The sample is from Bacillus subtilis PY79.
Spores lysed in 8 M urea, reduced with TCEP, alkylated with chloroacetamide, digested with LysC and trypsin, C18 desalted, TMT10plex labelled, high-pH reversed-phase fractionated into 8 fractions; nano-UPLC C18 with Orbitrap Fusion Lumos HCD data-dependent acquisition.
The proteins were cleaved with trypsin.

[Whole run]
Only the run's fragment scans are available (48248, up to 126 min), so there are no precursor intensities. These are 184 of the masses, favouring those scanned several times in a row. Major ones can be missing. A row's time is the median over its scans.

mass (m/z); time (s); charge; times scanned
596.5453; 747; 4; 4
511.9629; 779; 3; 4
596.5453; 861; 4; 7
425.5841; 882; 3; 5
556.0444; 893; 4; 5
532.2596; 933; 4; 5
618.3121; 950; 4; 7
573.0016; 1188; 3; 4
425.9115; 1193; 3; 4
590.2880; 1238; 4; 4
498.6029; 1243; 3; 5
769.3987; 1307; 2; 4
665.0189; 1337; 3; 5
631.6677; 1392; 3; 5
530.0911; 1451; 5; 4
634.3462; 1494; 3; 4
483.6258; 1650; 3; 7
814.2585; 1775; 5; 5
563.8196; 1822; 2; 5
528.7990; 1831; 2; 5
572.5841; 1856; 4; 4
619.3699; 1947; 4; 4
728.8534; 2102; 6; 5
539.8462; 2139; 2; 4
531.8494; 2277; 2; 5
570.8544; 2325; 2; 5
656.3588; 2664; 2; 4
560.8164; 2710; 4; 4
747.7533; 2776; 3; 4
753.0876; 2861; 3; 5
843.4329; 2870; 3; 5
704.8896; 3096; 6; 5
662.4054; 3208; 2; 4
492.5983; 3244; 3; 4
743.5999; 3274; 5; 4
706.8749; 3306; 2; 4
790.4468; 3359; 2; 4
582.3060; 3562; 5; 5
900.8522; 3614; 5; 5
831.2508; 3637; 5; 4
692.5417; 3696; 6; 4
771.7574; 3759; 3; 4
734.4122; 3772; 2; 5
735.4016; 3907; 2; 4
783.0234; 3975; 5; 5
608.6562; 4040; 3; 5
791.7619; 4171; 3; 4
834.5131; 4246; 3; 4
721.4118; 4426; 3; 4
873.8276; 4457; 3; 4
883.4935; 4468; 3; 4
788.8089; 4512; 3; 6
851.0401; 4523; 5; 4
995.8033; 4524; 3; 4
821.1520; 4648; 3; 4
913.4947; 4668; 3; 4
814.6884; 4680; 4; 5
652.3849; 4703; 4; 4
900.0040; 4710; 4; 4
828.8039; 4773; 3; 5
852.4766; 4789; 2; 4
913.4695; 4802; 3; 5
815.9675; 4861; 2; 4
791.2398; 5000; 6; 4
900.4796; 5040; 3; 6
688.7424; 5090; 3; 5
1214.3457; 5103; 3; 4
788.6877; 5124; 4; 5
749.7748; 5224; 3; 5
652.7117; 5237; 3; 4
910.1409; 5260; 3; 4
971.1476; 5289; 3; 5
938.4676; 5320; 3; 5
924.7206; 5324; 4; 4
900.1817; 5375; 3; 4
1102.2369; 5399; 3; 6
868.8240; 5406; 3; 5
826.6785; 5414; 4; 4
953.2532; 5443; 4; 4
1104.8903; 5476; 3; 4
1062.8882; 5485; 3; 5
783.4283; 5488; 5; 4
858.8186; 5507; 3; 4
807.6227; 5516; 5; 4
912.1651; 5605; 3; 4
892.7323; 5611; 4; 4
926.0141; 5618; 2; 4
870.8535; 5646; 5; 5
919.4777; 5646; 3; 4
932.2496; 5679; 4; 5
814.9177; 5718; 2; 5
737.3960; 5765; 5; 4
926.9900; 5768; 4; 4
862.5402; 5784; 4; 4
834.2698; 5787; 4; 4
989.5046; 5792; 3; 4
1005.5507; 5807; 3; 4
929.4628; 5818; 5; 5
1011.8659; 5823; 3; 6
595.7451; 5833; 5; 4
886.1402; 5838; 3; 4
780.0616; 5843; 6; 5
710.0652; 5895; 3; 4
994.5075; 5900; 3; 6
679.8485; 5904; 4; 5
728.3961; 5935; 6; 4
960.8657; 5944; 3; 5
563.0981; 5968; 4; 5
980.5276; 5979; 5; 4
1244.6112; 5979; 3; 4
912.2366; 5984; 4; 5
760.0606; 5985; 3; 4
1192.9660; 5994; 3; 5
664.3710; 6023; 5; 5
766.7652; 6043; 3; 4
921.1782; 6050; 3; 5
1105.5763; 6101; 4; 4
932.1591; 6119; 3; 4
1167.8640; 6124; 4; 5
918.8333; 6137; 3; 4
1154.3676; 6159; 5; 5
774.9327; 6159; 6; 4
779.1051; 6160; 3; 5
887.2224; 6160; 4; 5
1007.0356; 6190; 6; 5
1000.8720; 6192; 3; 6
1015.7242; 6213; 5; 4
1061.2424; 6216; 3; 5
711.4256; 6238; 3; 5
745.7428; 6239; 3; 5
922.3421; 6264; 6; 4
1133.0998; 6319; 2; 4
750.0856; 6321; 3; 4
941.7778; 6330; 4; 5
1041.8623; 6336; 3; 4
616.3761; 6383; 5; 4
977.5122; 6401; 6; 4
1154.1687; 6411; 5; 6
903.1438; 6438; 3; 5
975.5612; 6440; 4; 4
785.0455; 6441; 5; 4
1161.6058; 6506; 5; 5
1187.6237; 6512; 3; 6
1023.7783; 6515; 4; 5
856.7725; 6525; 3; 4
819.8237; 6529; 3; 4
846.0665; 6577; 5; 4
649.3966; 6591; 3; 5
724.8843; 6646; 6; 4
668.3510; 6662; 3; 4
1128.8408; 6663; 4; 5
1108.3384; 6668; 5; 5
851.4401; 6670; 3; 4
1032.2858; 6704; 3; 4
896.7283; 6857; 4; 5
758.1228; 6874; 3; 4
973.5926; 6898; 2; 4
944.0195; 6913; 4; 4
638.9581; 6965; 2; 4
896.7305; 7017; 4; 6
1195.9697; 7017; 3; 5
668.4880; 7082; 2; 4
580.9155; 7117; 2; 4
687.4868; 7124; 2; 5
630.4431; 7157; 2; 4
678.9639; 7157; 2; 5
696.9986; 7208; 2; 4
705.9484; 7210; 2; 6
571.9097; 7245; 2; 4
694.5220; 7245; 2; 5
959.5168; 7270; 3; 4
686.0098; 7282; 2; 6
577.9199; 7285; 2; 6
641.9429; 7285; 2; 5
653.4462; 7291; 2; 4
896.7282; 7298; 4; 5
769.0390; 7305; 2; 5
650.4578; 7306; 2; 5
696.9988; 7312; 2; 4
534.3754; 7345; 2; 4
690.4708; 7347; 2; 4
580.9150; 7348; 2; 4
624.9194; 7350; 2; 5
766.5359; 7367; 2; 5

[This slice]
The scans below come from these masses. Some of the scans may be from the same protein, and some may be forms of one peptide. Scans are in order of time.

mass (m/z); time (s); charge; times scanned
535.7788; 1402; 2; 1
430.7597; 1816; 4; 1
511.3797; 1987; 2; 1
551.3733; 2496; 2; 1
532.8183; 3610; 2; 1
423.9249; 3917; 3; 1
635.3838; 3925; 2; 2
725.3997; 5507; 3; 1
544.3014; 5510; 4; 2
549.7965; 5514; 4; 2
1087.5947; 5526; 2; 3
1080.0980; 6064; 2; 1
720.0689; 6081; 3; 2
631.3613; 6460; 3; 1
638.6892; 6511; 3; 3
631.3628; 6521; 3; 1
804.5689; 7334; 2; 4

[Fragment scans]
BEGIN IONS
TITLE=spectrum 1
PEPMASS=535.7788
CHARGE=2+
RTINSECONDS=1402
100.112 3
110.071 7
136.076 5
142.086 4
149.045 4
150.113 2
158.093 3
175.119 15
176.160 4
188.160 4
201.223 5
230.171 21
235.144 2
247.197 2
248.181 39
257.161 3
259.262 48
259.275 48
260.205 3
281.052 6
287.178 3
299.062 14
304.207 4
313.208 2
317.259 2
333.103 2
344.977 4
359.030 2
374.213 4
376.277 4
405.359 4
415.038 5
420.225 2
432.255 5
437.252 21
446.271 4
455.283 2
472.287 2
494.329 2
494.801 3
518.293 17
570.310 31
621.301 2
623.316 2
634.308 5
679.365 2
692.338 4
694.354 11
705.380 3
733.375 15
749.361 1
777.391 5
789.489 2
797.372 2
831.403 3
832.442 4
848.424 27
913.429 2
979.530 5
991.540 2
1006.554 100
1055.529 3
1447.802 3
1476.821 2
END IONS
Call: (+229.16)-M(+15.99)AADYVR - fairly confident
Fragment assignments: 136.076 immonium Y, 158.093 y1-NH3, 175.119 y1, 230.171 tag ion, 257.161 y2-NH3, 420.225 y3-NH3, 437.252 y3, 455.283 b3-CH4SO, 570.310 b4-CH4SO, 623.316 y5, 634.308 b4, 694.354 y6, 733.375 b5-CH4SO, 797.372 b5, 832.442 b6-CH4SO

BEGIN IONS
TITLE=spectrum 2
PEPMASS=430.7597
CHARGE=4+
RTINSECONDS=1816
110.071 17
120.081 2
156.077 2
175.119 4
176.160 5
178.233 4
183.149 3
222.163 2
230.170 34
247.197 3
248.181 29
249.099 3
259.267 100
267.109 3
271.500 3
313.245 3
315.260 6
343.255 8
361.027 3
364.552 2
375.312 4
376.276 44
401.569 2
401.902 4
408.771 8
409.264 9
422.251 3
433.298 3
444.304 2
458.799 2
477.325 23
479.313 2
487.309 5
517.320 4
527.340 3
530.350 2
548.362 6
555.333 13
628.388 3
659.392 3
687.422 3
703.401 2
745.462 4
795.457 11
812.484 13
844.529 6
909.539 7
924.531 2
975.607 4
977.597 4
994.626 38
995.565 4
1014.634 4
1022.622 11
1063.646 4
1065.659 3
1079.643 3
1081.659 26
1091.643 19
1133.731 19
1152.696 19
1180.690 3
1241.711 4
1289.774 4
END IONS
Call: not identified

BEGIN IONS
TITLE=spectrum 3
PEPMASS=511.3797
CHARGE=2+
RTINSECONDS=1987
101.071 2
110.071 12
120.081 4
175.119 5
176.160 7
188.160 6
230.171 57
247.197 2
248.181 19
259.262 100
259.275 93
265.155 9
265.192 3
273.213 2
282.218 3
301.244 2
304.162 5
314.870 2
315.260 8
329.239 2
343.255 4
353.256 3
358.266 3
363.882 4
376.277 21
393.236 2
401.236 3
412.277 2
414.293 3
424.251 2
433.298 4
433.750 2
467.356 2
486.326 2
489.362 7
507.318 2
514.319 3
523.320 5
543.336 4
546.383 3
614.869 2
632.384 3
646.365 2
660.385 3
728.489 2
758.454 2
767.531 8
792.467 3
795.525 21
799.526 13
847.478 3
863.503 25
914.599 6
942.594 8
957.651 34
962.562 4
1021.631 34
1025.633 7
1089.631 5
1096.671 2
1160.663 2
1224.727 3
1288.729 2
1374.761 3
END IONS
Call: unknown

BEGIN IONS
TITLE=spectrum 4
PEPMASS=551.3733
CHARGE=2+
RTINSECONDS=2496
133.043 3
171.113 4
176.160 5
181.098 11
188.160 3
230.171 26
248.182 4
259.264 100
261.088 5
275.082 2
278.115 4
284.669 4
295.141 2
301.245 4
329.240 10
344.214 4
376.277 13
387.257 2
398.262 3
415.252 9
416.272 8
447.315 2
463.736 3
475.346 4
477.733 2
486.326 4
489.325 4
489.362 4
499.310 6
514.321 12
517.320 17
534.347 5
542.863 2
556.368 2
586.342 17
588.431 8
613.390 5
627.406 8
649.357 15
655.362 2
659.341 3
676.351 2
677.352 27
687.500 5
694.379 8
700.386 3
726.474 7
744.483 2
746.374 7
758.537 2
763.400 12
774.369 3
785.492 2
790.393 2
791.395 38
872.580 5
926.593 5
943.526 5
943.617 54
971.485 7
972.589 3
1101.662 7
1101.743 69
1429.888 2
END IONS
Call: (+229.16)-AGGVLVK(+229.16) - fairly confident
Fragment assignments: 230.171 tag ion, 376.277 y1, 387.257 a3, 415.252 b3, 475.346 y2, 486.326 a4, 514.321 b4, 542.863 precursor-NH3²⁺, 588.431 y3, 627.406 b5, 687.500 y4, 726.474 b6, 1101.743 precursor

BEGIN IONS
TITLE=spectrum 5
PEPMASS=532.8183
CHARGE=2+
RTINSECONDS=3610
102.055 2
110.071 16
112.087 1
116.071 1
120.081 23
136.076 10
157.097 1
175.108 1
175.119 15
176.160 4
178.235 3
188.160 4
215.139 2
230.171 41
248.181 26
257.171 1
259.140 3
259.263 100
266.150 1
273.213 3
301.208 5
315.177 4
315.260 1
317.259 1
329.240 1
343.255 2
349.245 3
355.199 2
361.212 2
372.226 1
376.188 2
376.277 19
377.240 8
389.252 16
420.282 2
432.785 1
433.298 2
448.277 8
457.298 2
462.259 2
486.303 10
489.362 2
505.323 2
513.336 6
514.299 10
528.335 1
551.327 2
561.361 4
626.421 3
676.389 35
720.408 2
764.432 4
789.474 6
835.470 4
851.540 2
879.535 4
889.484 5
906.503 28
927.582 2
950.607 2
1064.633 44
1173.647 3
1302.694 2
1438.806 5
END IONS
Call: (+229.16)-AFIDLTR - confident
Fragment assignments: 112.087 immonium R-NH3, 120.081 immonium F, 175.119 y1, 230.171 tag ion, 259.140 y2-NH3, 273.213 a1, 301.208 b1, 372.226 y3-NH3, 376.188 internal FID, 389.252 y3, 420.282 a2, 448.277 b2, 561.361 b3, 676.389 b4, 764.432 y6, 789.474 b5, 1064.633 precursor

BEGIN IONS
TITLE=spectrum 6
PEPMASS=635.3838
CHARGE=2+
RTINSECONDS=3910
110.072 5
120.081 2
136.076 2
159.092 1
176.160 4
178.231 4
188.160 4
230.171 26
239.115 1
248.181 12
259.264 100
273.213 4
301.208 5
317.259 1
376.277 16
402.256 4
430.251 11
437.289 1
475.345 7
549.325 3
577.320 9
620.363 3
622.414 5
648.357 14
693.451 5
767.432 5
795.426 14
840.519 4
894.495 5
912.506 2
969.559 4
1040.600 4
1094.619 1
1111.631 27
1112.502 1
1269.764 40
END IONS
Call: (+229.16)-AEFAFVK(+229.16) - confident
Fragment assignments: 120.081 immonium F, 230.171 tag ion, 273.213 a1, 301.208 b1, 376.277 y1, 402.256 a2, 430.251 b2, 475.345 y2, 549.325 a3, 577.320 b3, 620.363 a4, 622.414 y3, 648.357 b4, 693.451 y4, 767.432 a5, 795.426 b5, 840.519 y5, 894.495 b6, 969.559 y6, 1269.764 precursor

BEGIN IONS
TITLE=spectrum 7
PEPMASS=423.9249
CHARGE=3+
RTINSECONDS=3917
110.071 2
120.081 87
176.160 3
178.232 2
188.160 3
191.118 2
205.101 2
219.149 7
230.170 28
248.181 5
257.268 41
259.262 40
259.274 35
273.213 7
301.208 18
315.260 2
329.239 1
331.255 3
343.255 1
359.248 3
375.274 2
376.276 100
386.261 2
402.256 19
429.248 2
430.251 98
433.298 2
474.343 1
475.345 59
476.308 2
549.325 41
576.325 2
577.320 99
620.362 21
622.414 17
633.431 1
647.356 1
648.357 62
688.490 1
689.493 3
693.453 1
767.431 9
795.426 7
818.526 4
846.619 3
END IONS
Same neutral mass as scan 6, at another charge and at about the same time. Shared peaks include that scan's b2, b3, b4, b5, y1, y2, y3 and y4.
Call: (+229.16)-AEFAFVK(+229.16) - confident
Fragment assignments: 120.081 immonium F, 230.170 tag ion, 273.213 a1, 301.208 b1, 359.248 y1-NH3, 376.276 y1, 402.256 a2, 430.251 b2, 475.345 y2, 549.325 a3, 577.320 b3, 620.362 a4, 622.414 y3, 648.357 b4, 693.453 y4, 767.431 a5, 795.426 b5

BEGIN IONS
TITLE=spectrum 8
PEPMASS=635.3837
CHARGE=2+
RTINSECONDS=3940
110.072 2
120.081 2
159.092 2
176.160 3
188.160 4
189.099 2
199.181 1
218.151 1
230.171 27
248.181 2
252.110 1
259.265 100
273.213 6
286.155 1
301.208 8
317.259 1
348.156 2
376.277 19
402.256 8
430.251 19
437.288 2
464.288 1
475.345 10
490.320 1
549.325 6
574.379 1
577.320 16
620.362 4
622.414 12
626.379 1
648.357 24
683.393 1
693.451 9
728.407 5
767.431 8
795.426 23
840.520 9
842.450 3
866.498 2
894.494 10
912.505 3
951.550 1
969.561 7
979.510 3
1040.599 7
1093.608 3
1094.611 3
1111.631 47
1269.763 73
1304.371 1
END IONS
The same neutral mass as scan 7, at another charge and at about the same time. The peaks in common include scan 7's b2, b3, b4, b5, y1, y2, y3 and y4.
Call: (+229.16)-AEFAFVK(+229.16) - confident
Fragment assignments: 120.081 immonium F, 230.171 tag ion, 273.213 a1, 301.208 b1, 348.156 internal EFA, 376.277 y1, 402.256 a2, 430.251 b2, 475.345 y2, 549.325 a3, 577.320 b3, 620.362 a4, 622.414 y3, 626.379 precursor-H2O²⁺, 648.357 b4, 693.451 y4, 767.431 a5, 795.426 b5, 840.520 y5, 866.498 a6, 894.494 b6, 951.550 y6-H2O, 969.561 y6, 1269.763 precursor

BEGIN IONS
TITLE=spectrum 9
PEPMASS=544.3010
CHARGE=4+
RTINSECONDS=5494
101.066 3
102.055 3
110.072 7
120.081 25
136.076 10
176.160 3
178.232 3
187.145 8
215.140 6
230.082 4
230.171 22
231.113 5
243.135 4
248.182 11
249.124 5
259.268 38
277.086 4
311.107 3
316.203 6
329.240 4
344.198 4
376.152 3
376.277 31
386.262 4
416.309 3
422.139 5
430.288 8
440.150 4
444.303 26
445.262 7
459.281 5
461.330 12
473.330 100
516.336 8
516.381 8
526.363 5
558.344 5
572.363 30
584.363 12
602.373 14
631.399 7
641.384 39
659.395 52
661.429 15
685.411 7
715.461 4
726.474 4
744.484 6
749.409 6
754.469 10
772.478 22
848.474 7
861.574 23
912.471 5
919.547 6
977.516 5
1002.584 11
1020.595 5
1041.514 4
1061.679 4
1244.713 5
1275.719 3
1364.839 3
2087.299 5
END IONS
Call: (+229.16)-TLQSLFTIEYM(+15.99)EPK(+229.16) - confident
Fragment assignments: 102.055 immonium E, 120.081 immonium F, 136.076 immonium Y, 187.145 internal TI-CO, 215.140 internal TI, 230.171 tag ion, 231.113 internal FT-H2O, 243.135 internal IE, 249.124 internal FT, 277.086 internal M(+15.99)E, 311.107 internal YM(+15.99), 376.277 y1, 416.309 a2, 422.139 internal EYM(+15.99)-H2O, 440.150 internal EYM(+15.99), 444.303 b2, 473.330 y2, 572.363 b3, 584.363 y3-H2O, 602.373 y3, 631.399 a4, 641.384 b4-H2O, 659.395 b4, 685.411 y4-CH4SO, 744.484 a5, 749.409 y4, 754.469 b5-H2O, 772.478 b5, 848.474 y5-CH4SO, 912.471 y5, 919.547 b6, 977.516 y6-CH4SO, 1002.584 b7-H2O, 1020.595 b7, 1041.514 y6, 1244.713 b9-H2O

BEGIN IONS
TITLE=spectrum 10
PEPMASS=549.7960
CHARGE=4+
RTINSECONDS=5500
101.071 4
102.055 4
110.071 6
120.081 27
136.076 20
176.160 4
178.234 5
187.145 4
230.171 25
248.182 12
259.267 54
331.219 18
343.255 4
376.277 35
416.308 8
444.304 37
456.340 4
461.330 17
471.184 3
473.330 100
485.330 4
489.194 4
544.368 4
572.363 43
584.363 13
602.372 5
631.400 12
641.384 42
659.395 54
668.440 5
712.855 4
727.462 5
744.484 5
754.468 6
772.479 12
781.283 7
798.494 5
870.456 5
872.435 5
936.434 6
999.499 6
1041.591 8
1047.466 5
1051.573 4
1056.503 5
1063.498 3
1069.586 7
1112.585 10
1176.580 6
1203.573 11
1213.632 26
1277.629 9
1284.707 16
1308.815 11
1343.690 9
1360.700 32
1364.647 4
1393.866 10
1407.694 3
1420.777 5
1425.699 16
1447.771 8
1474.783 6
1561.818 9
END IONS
Against scan 9, this peptide measures about 21.98 Da heavier. Recurring here: scan 9's b2, b3, b4, b5, y1, y2 and y3. Shifted by that mass: that scan's y6 to 1063.498.
Call: (+229.16)-TLQSLFTIEYM(+15.99)EPK(+229.16), carrying a sodium ion in place of a proton (+21.982 Da) at an undetermined site - fairly confident
Fragment assignments: 101.071 immonium Q, 102.055 immonium E, 120.081 immonium F, 136.076 immonium Y, 230.171 tag ion, 331.219 b1, 376.277 y1, 416.308 a2, 444.304 b2, 473.330 y2, 544.368 a3, 572.363 b3, 584.363 y3-H2O, 602.372 y3, 631.400 a4, 641.384 b4-H2O, 659.395 b4, 712.855 y9²⁺, 744.484 a5, 754.468 b5-H2O, 772.479 b5, 999.499 y6-CH4SO, 1063.498 y6, 1112.585 y7-CH4SO, 1176.580 y7, 1213.632 y8-CH4SO, 1277.629 y8, 1284.707 b9, 1360.700 y9-CH4SO, 1447.771 b10

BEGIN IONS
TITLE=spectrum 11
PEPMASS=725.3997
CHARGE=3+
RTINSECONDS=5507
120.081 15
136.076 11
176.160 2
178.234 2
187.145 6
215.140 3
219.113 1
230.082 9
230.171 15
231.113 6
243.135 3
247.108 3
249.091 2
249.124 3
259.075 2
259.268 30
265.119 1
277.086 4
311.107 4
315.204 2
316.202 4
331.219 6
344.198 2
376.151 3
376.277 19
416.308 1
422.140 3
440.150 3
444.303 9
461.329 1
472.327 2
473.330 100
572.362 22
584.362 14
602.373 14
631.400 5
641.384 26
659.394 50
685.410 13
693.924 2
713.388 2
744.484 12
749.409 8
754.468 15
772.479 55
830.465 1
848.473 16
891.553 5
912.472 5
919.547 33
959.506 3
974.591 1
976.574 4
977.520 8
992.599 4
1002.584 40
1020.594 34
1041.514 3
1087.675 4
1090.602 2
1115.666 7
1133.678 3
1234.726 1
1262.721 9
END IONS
The same neutral mass as scan 9, in a different charge state and at about the same time. The peaks in common include scan 9's b6, b7, y1, y2, y3, y4, y5 and y6.
Call: (+229.16)-TLQSLFTIEYM(+15.99)EPK(+229.16) - confident
Fragment assignments: 120.081 immonium F, 136.076 immonium Y, 187.145 internal TI-CO, 215.140 internal TI, 230.171 tag ion, 231.113 internal FT-H2O, 243.135 internal IE, 249.091 internal M(+15.99)E-CO, 249.124 internal FT, 259.075 internal M(+15.99)E-H2O, 277.086 internal M(+15.99)E, 311.107 internal YM(+15.99), 331.219 b1, 376.277 y1, 416.308 a2, 422.140 internal EYM(+15.99)-H2O, 440.150 internal EYM(+15.99), 444.303 b2, 473.330 y2, 572.362 b3, 584.362 y3-H2O, 602.373 y3, 631.400 a4, 641.384 b4-H2O, 659.394 b4, 685.410 y4-CH4SO, 744.484 a5, 749.409 y4, 754.468 b5-H2O, 772.479 b5, 848.473 y5-CH4SO, 891.553 a6, 912.472 y5, 919.547 b6, 977.520 y6-CH4SO, 992.599 a7, 1002.584 b7-H2O, 1020.594 b7, 1041.514 y6, 1090.602 y7-CH4SO, 1115.666 b8-H2O, 1133.678 b8, 1234.726 a9, 1262.721 b9

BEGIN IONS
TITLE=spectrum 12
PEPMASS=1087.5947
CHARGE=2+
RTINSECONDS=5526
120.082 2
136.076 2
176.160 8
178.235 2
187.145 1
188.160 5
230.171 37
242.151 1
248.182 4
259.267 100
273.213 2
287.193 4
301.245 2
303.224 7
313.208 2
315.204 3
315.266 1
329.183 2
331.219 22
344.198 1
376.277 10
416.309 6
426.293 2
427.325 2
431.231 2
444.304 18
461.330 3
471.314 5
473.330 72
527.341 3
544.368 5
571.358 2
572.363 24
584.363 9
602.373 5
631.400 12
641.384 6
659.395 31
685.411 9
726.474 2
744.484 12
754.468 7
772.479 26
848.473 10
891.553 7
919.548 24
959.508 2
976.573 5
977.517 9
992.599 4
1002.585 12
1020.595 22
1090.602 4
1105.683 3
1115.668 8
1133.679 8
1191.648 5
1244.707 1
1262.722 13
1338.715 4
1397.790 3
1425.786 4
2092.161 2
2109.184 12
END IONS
Same neutral mass as scan 9, at another charge. Recurring here: that scan's b3, b4, b5, b6, b7, y1, y2 and y3.
Call: (+229.16)-TLQSLFTIEYM(+15.99)EPK(+229.16) - confident
Fragment assignments: 120.082 immonium F, 136.076 immonium Y, 230.171 tag ion, 242.151 internal LQ, 303.224 a1, 329.183 internal LQS, 331.219 b1, 376.277 y1, 416.309 a2, 426.293 b2-H2O, 444.304 b2, 473.330 y2, 544.368 a3, 572.363 b3, 584.363 y3-H2O, 602.373 y3, 631.400 a4, 641.384 b4-H2O, 659.395 b4, 685.411 y4-CH4SO, 744.484 a5, 754.468 b5-H2O, 772.479 b5, 848.473 y5-CH4SO, 891.553 a6, 919.548 b6, 977.517 y6-CH4SO, 992.599 a7, 1002.585 b7-H2O, 1020.595 b7, 1090.602 y7-CH4SO, 1105.683 a8, 1115.668 b8-H2O, 1133.679 b8, 1191.648 y8-CH4SO, 1244.707 b9-H2O, 1262.722 b9, 1338.715 y9-CH4SO, 1397.790 a10, 1425.786 b10

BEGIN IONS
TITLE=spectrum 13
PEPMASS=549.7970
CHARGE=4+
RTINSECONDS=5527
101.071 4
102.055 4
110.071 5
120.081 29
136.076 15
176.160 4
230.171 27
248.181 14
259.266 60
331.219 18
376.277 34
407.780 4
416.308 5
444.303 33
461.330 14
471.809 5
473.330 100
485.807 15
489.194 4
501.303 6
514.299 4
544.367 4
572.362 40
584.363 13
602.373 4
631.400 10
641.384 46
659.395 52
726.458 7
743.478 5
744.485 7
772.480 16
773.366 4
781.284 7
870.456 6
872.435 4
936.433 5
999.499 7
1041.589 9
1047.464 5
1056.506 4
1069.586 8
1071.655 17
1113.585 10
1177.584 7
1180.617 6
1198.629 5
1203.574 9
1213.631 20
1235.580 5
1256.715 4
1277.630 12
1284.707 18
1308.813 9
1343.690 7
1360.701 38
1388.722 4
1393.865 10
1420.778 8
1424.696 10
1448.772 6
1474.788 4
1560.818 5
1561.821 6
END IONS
The same precursor as scan 10 and at about the same time. Shared peaks include scan 10's b3, b4, b5, b9, y1, y2, y3 and y8.
Call: (+229.16)-TLQSLFTIEYM(+15.99)EPK(+229.16), carrying a sodium ion in place of a proton (+21.982 Da) at an undetermined site - fairly confident
Fragment assignments: 101.071 immonium Q, 102.055 immonium E, 120.081 immonium F, 136.076 immonium Y, 230.171 tag ion, 331.219 b1, 376.277 y1, 416.308 a2, 444.303 b2, 473.330 y2, 544.367 a3, 572.362 b3, 584.363 y3-H2O, 602.373 y3, 631.400 a4, 641.384 b4-H2O, 659.395 b4, 744.485 a5, 772.480 b5, 999.499 y6-CH4SO, 1213.631 y8-CH4SO, 1256.715 a9, 1277.630 y8, 1284.707 b9, 1360.701 y9-CH4SO, 1424.696 y9, 1560.818 y11-CH4SO, 1561.821 y11-CH4SO 13C

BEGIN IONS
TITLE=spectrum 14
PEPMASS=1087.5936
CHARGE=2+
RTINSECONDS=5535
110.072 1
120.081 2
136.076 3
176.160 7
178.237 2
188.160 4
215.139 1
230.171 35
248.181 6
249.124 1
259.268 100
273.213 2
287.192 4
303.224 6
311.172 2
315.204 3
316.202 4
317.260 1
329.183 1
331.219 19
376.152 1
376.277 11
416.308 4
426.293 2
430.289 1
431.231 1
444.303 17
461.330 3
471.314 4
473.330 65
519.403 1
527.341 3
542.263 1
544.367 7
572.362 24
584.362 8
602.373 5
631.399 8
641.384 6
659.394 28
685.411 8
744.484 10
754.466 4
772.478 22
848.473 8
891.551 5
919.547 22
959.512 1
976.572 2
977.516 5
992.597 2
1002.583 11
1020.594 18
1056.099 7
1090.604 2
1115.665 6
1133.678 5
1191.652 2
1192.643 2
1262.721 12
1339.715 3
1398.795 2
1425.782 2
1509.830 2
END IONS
The same precursor as scan 12 and at about the same time. Shared peaks include that scan's b6, b7, b8, b9, b10, y1, y2 and y3.
Call: (+229.16)-TLQSLFTIEYM(+15.99)EPK(+229.16) - confident
Fragment assignments: 120.081 immonium F, 136.076 immonium Y, 215.139 internal TI, 230.171 tag ion, 249.124 internal FT, 303.224 a1, 311.172 internal LQS-H2O, 329.183 internal LQS, 331.219 b1, 376.277 y1, 416.308 a2, 426.293 b2-H2O, 444.303 b2, 473.330 y2, 544.367 a3, 572.362 b3, 584.362 y3-H2O, 602.373 y3, 631.399 a4, 641.384 b4-H2O, 659.394 b4, 685.411 y4-CH4SO, 744.484 a5, 754.466 b5-H2O, 772.478 b5, 848.473 y5-CH4SO, 891.551 a6, 919.547 b6, 977.516 y6-CH4SO, 992.597 a7, 1002.583 b7-H2O, 1020.594 b7, 1090.604 y7-CH4SO, 1115.665 b8-H2O, 1133.678 b8, 1191.652 y8-CH4SO, 1262.721 b9, 1425.782 b10

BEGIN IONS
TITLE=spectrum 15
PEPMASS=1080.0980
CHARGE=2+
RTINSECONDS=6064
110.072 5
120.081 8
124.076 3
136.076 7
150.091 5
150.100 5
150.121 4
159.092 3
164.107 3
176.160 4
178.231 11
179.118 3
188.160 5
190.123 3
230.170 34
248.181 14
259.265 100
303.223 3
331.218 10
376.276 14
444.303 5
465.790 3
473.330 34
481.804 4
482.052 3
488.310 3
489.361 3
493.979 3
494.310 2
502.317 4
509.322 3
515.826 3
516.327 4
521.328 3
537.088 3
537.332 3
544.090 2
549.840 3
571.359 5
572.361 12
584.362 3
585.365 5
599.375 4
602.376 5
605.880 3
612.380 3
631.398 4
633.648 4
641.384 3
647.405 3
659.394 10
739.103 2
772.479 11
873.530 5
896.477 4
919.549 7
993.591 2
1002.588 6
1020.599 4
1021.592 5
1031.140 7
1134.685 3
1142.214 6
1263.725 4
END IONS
Call: (+229.16)-TLQSLFTIEYMEPK(+229.16) selected as M+1 - confident
Fragment assignments: 120.081 immonium F, 136.076 immonium Y, 230.170 tag ion, 303.223 a1, 331.218 b1, 376.276 y1, 444.303 b2, 473.330 y2, 572.361 b3, 584.362 y3-H2O, 585.365 y3-H2O 13C, 602.376 y3, 631.398 a4, 641.384 b4-H2O, 659.394 b4, 772.479 b5, 896.477 y5, 919.549 b6, 1002.588 b7-H2O, 1020.599 b7

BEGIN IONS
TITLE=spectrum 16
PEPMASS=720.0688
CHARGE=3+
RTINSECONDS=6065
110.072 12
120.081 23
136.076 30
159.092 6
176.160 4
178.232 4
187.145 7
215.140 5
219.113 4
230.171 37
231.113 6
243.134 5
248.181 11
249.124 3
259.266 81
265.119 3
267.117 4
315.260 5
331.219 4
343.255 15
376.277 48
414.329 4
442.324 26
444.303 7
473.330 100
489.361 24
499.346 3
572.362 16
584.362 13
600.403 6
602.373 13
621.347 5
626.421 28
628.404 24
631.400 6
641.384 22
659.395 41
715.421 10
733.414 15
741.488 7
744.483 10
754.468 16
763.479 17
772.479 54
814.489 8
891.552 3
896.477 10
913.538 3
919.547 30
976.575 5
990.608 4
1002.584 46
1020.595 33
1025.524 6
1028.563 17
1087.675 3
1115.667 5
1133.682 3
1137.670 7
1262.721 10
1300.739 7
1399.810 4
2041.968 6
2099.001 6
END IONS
Relative to scan 14, the neutral mass is about 15.99 Da lighter. Shared peaks include that scan's b5, b6, b7, b8, b9, y1, y2 and y3.
Call: (+229.16)-TLQSLFTIEYMEPK(+229.16) - confident
Fragment assignments: 120.081 immonium F, 136.076 immonium Y, 187.145 internal TI-CO, 215.140 internal TI, 230.171 tag ion, 231.113 internal FT-H2O, 243.134 internal IE, 249.124 internal FT, 331.219 b1, 376.277 y1, 444.303 b2, 473.330 y2, 572.362 b3, 584.362 y3-H2O, 602.373 y3, 631.400 a4, 641.384 b4-H2O, 659.395 b4, 733.414 y4, 744.483 a5, 754.468 b5-H2O, 772.479 b5, 891.552 a6, 896.477 y5, 919.547 b6, 1002.584 b7-H2O, 1020.595 b7, 1025.524 y6, 1115.667 b8-H2O, 1133.682 b8, 1262.721 b9

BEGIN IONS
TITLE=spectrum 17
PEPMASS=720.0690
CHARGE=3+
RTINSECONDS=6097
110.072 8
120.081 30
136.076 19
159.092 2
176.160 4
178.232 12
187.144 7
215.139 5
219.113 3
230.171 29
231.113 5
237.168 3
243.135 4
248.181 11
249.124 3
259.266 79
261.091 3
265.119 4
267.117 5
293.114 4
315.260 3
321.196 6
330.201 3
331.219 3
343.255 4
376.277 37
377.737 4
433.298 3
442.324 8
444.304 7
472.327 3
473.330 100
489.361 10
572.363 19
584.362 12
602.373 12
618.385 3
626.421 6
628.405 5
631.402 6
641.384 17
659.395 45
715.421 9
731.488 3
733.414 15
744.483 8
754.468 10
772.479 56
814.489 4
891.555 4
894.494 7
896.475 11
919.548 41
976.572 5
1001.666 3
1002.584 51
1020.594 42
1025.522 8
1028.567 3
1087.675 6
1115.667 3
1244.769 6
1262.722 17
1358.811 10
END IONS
The same precursor as scan 16. The peaks in common include scan 16's b7, b9, y1, y2, y3, y4, y5 and y6.
Call: (+229.16)-TLQSLFTIEYMEPK(+229.16) - confident
Fragment assignments: 120.081 immonium F, 136.076 immonium Y, 187.144 internal TI-CO, 215.139 internal TI, 230.171 tag ion, 231.113 internal FT-H2O, 237.168 y2²⁺, 243.135 internal IE, 249.124 internal FT, 261.091 internal ME, 265.119 internal EY-CO, 293.114 internal EY, 331.219 b1, 376.277 y1, 444.304 b2, 473.330 y2, 572.363 b3, 584.362 y3-H2O, 602.373 y3, 631.402 a4, 641.384 b4-H2O, 659.395 b4, 733.414 y4, 744.483 a5, 754.468 b5-H2O, 772.479 b5, 891.555 a6, 896.475 y5, 919.548 b6, 1002.584 b7-H2O, 1020.594 b7, 1025.522 y6, 1115.667 b8-H2O, 1262.722 b9

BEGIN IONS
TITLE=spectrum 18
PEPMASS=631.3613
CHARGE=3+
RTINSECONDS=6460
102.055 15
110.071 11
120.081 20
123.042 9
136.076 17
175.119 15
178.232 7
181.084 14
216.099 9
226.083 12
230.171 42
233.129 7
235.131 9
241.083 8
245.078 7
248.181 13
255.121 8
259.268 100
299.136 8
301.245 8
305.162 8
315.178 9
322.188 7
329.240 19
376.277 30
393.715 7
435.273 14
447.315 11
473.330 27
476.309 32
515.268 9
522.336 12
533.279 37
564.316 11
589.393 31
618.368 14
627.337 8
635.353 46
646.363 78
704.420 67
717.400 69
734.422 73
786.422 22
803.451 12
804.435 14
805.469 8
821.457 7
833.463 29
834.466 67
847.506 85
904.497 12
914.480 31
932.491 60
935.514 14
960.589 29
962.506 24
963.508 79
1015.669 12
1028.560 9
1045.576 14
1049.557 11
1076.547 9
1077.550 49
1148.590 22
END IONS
Call: (+229.16)-DTSLASQILVAELFR - confident
Fragment assignments: 102.055 immonium E, 120.081 immonium F, 175.119 y1, 216.099 internal SQ, 230.171 tag ion, 305.162 y2-NH3, 322.188 y2, 435.273 y3, 515.268 b3-H2O, 533.279 b3, 564.316 y4, 618.368 a4, 635.353 y5, 646.363 b4, 717.400 b5, 734.422 y6, 786.422 b6-H2O, 804.435 b6, 847.506 y7, 904.497 a7, 914.480 b7-H2O, 932.491 b7, 960.589 y8, 1045.576 b8

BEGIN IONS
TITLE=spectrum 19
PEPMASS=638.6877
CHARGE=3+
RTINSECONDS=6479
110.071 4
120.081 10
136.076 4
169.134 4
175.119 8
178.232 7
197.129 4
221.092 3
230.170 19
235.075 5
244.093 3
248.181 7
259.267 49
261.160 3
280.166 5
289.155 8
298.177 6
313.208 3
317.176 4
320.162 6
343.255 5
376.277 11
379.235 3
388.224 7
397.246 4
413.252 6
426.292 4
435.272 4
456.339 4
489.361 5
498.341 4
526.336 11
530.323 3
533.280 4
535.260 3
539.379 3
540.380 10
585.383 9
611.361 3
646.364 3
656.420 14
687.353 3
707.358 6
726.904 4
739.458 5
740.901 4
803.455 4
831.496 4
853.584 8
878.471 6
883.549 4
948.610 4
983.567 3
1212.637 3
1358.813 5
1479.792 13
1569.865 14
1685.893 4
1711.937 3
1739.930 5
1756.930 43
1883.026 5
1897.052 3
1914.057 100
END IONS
Call: no reliable match

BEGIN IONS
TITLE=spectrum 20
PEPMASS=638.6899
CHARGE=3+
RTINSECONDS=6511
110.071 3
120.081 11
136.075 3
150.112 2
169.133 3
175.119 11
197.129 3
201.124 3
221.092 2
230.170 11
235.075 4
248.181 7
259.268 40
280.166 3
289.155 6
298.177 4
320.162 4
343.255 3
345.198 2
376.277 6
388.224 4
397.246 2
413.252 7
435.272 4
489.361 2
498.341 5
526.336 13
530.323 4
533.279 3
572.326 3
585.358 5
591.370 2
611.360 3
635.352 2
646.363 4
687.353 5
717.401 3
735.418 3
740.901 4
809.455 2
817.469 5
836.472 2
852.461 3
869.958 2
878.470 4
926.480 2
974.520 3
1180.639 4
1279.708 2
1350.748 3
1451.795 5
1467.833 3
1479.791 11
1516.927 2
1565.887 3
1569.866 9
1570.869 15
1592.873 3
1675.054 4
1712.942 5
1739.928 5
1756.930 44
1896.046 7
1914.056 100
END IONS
Call: no confident match

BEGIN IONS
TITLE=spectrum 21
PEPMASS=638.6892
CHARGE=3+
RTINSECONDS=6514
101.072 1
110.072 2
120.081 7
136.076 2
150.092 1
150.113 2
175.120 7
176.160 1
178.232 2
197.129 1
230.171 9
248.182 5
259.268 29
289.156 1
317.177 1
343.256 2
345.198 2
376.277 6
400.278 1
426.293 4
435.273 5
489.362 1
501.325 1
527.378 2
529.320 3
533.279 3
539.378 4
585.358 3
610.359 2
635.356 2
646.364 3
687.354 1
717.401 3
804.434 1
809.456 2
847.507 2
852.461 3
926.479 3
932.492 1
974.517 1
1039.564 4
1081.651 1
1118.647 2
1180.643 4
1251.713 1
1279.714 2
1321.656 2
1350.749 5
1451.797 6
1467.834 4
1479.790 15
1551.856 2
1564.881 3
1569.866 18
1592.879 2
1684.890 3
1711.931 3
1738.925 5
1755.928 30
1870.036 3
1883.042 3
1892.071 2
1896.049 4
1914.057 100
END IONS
Call: unidentified

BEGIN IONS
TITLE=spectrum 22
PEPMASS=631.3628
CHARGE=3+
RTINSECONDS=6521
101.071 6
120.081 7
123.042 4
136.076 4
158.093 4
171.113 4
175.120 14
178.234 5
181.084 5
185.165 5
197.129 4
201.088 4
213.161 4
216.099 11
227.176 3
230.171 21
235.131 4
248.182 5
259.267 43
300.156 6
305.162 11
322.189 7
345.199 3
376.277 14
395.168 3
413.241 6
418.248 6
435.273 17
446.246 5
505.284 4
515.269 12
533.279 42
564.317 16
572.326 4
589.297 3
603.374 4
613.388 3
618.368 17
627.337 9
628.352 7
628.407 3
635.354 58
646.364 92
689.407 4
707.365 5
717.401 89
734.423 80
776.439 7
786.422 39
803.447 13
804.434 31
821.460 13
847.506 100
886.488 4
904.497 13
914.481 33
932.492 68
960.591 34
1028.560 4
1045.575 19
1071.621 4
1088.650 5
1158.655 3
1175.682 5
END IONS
The same precursor as scan 18. Shared peaks include scan 18's y1, y2, y3, y4, y5, y6, y7 and y8.
Call: (+229.16)-DTSLASQILVAELFR - confident
Fragment assignments: 101.071 immonium Q, 120.081 immonium F, 158.093 y1-NH3, 171.113 internal VA, 175.120 y1, 185.165 internal LV-CO, 201.088 internal AE, 213.161 internal LV, 216.099 internal SQ, 227.176 internal IL, 230.171 tag ion, 300.156 internal VAE, 305.162 y2-NH3, 322.189 y2, 345.199 b1, 413.241 internal LVAE, 418.248 a2, 435.273 y3, 446.246 b2, 505.284 a3, 515.269 b3-H2O, 533.279 b3, 564.317 y4, 618.368 a4, 628.352 b4-H2O, 635.354 y5, 646.364 b4, 689.407 a5, 717.401 b5, 734.423 y6, 776.439 a6, 786.422 b6-H2O, 804.434 b6, 847.506 y7, 904.497 a7, 914.481 b7-H2O, 932.492 b7, 960.591 y8, 1045.575 b8, 1071.621 y9-NH3, 1088.650 y9, 1158.655 b9, 1175.682 y10

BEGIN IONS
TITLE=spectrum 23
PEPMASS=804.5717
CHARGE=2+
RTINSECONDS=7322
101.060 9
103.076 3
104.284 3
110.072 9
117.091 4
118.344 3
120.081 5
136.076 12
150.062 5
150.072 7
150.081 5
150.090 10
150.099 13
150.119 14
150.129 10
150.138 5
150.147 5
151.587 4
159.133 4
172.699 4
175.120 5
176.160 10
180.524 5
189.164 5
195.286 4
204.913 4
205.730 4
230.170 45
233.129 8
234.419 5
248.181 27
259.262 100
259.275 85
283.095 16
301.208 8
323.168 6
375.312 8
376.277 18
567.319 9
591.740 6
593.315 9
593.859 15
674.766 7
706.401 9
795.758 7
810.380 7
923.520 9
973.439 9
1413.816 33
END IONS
Call: no reliable match

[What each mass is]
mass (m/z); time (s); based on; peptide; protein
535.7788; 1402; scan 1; (+229.16)-M(+15.99)AADYVR; cotH
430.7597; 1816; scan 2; unlabelled; -
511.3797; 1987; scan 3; unlabelled; -
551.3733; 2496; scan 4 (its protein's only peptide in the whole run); (+229.16)-AGGVLVK(+229.16); yetK (rests on one peptide)
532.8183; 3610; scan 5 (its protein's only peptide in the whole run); (+229.16)-AFIDLTR; ywqM (rests on one peptide)
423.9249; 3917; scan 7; (+229.16)-AEFAFVK(+229.16); cotH
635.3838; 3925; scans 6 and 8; (+229.16)-AEFAFVK(+229.16); cotH
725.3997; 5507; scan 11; (+229.16)-TLQSLFTIEYM(+15.99)EPK(+229.16); cotH
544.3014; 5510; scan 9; (+229.16)-TLQSLFTIEYM(+15.99)EPK(+229.16); cotH
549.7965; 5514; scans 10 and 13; (+229.16)-TLQSLFTIEYM(+15.99)EPK(+229.16) and a sodium ion in place of a proton (+21.982 Da), position not fixed by the fragments; cotH
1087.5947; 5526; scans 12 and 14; (+229.16)-TLQSLFTIEYM(+15.99)EPK(+229.16); cotH
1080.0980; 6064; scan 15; (+229.16)-TLQSLFTIEYMEPK(+229.16) selected as M+1; cotH
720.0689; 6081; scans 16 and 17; (+229.16)-TLQSLFTIEYMEPK(+229.16); cotH
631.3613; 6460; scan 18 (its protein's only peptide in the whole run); (+229.16)-DTSLASQILVAELFR; tcyB (rests on one peptide)
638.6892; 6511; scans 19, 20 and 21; unlabelled; -
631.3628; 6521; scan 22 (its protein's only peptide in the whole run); (+229.16)-DTSLASQILVAELFR; tcyB (rests on one peptide)
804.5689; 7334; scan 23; unlabelled; -

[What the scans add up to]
- Scans 1, 6, 7, 8, 9, 10, 11, 12, 13, 14, 15, 16 and 17: 3 peptides of Inner spore coat protein H (cotH, Q45535). These scans cover residues 109-115, 265-271 and 299-312 of its 362 residues.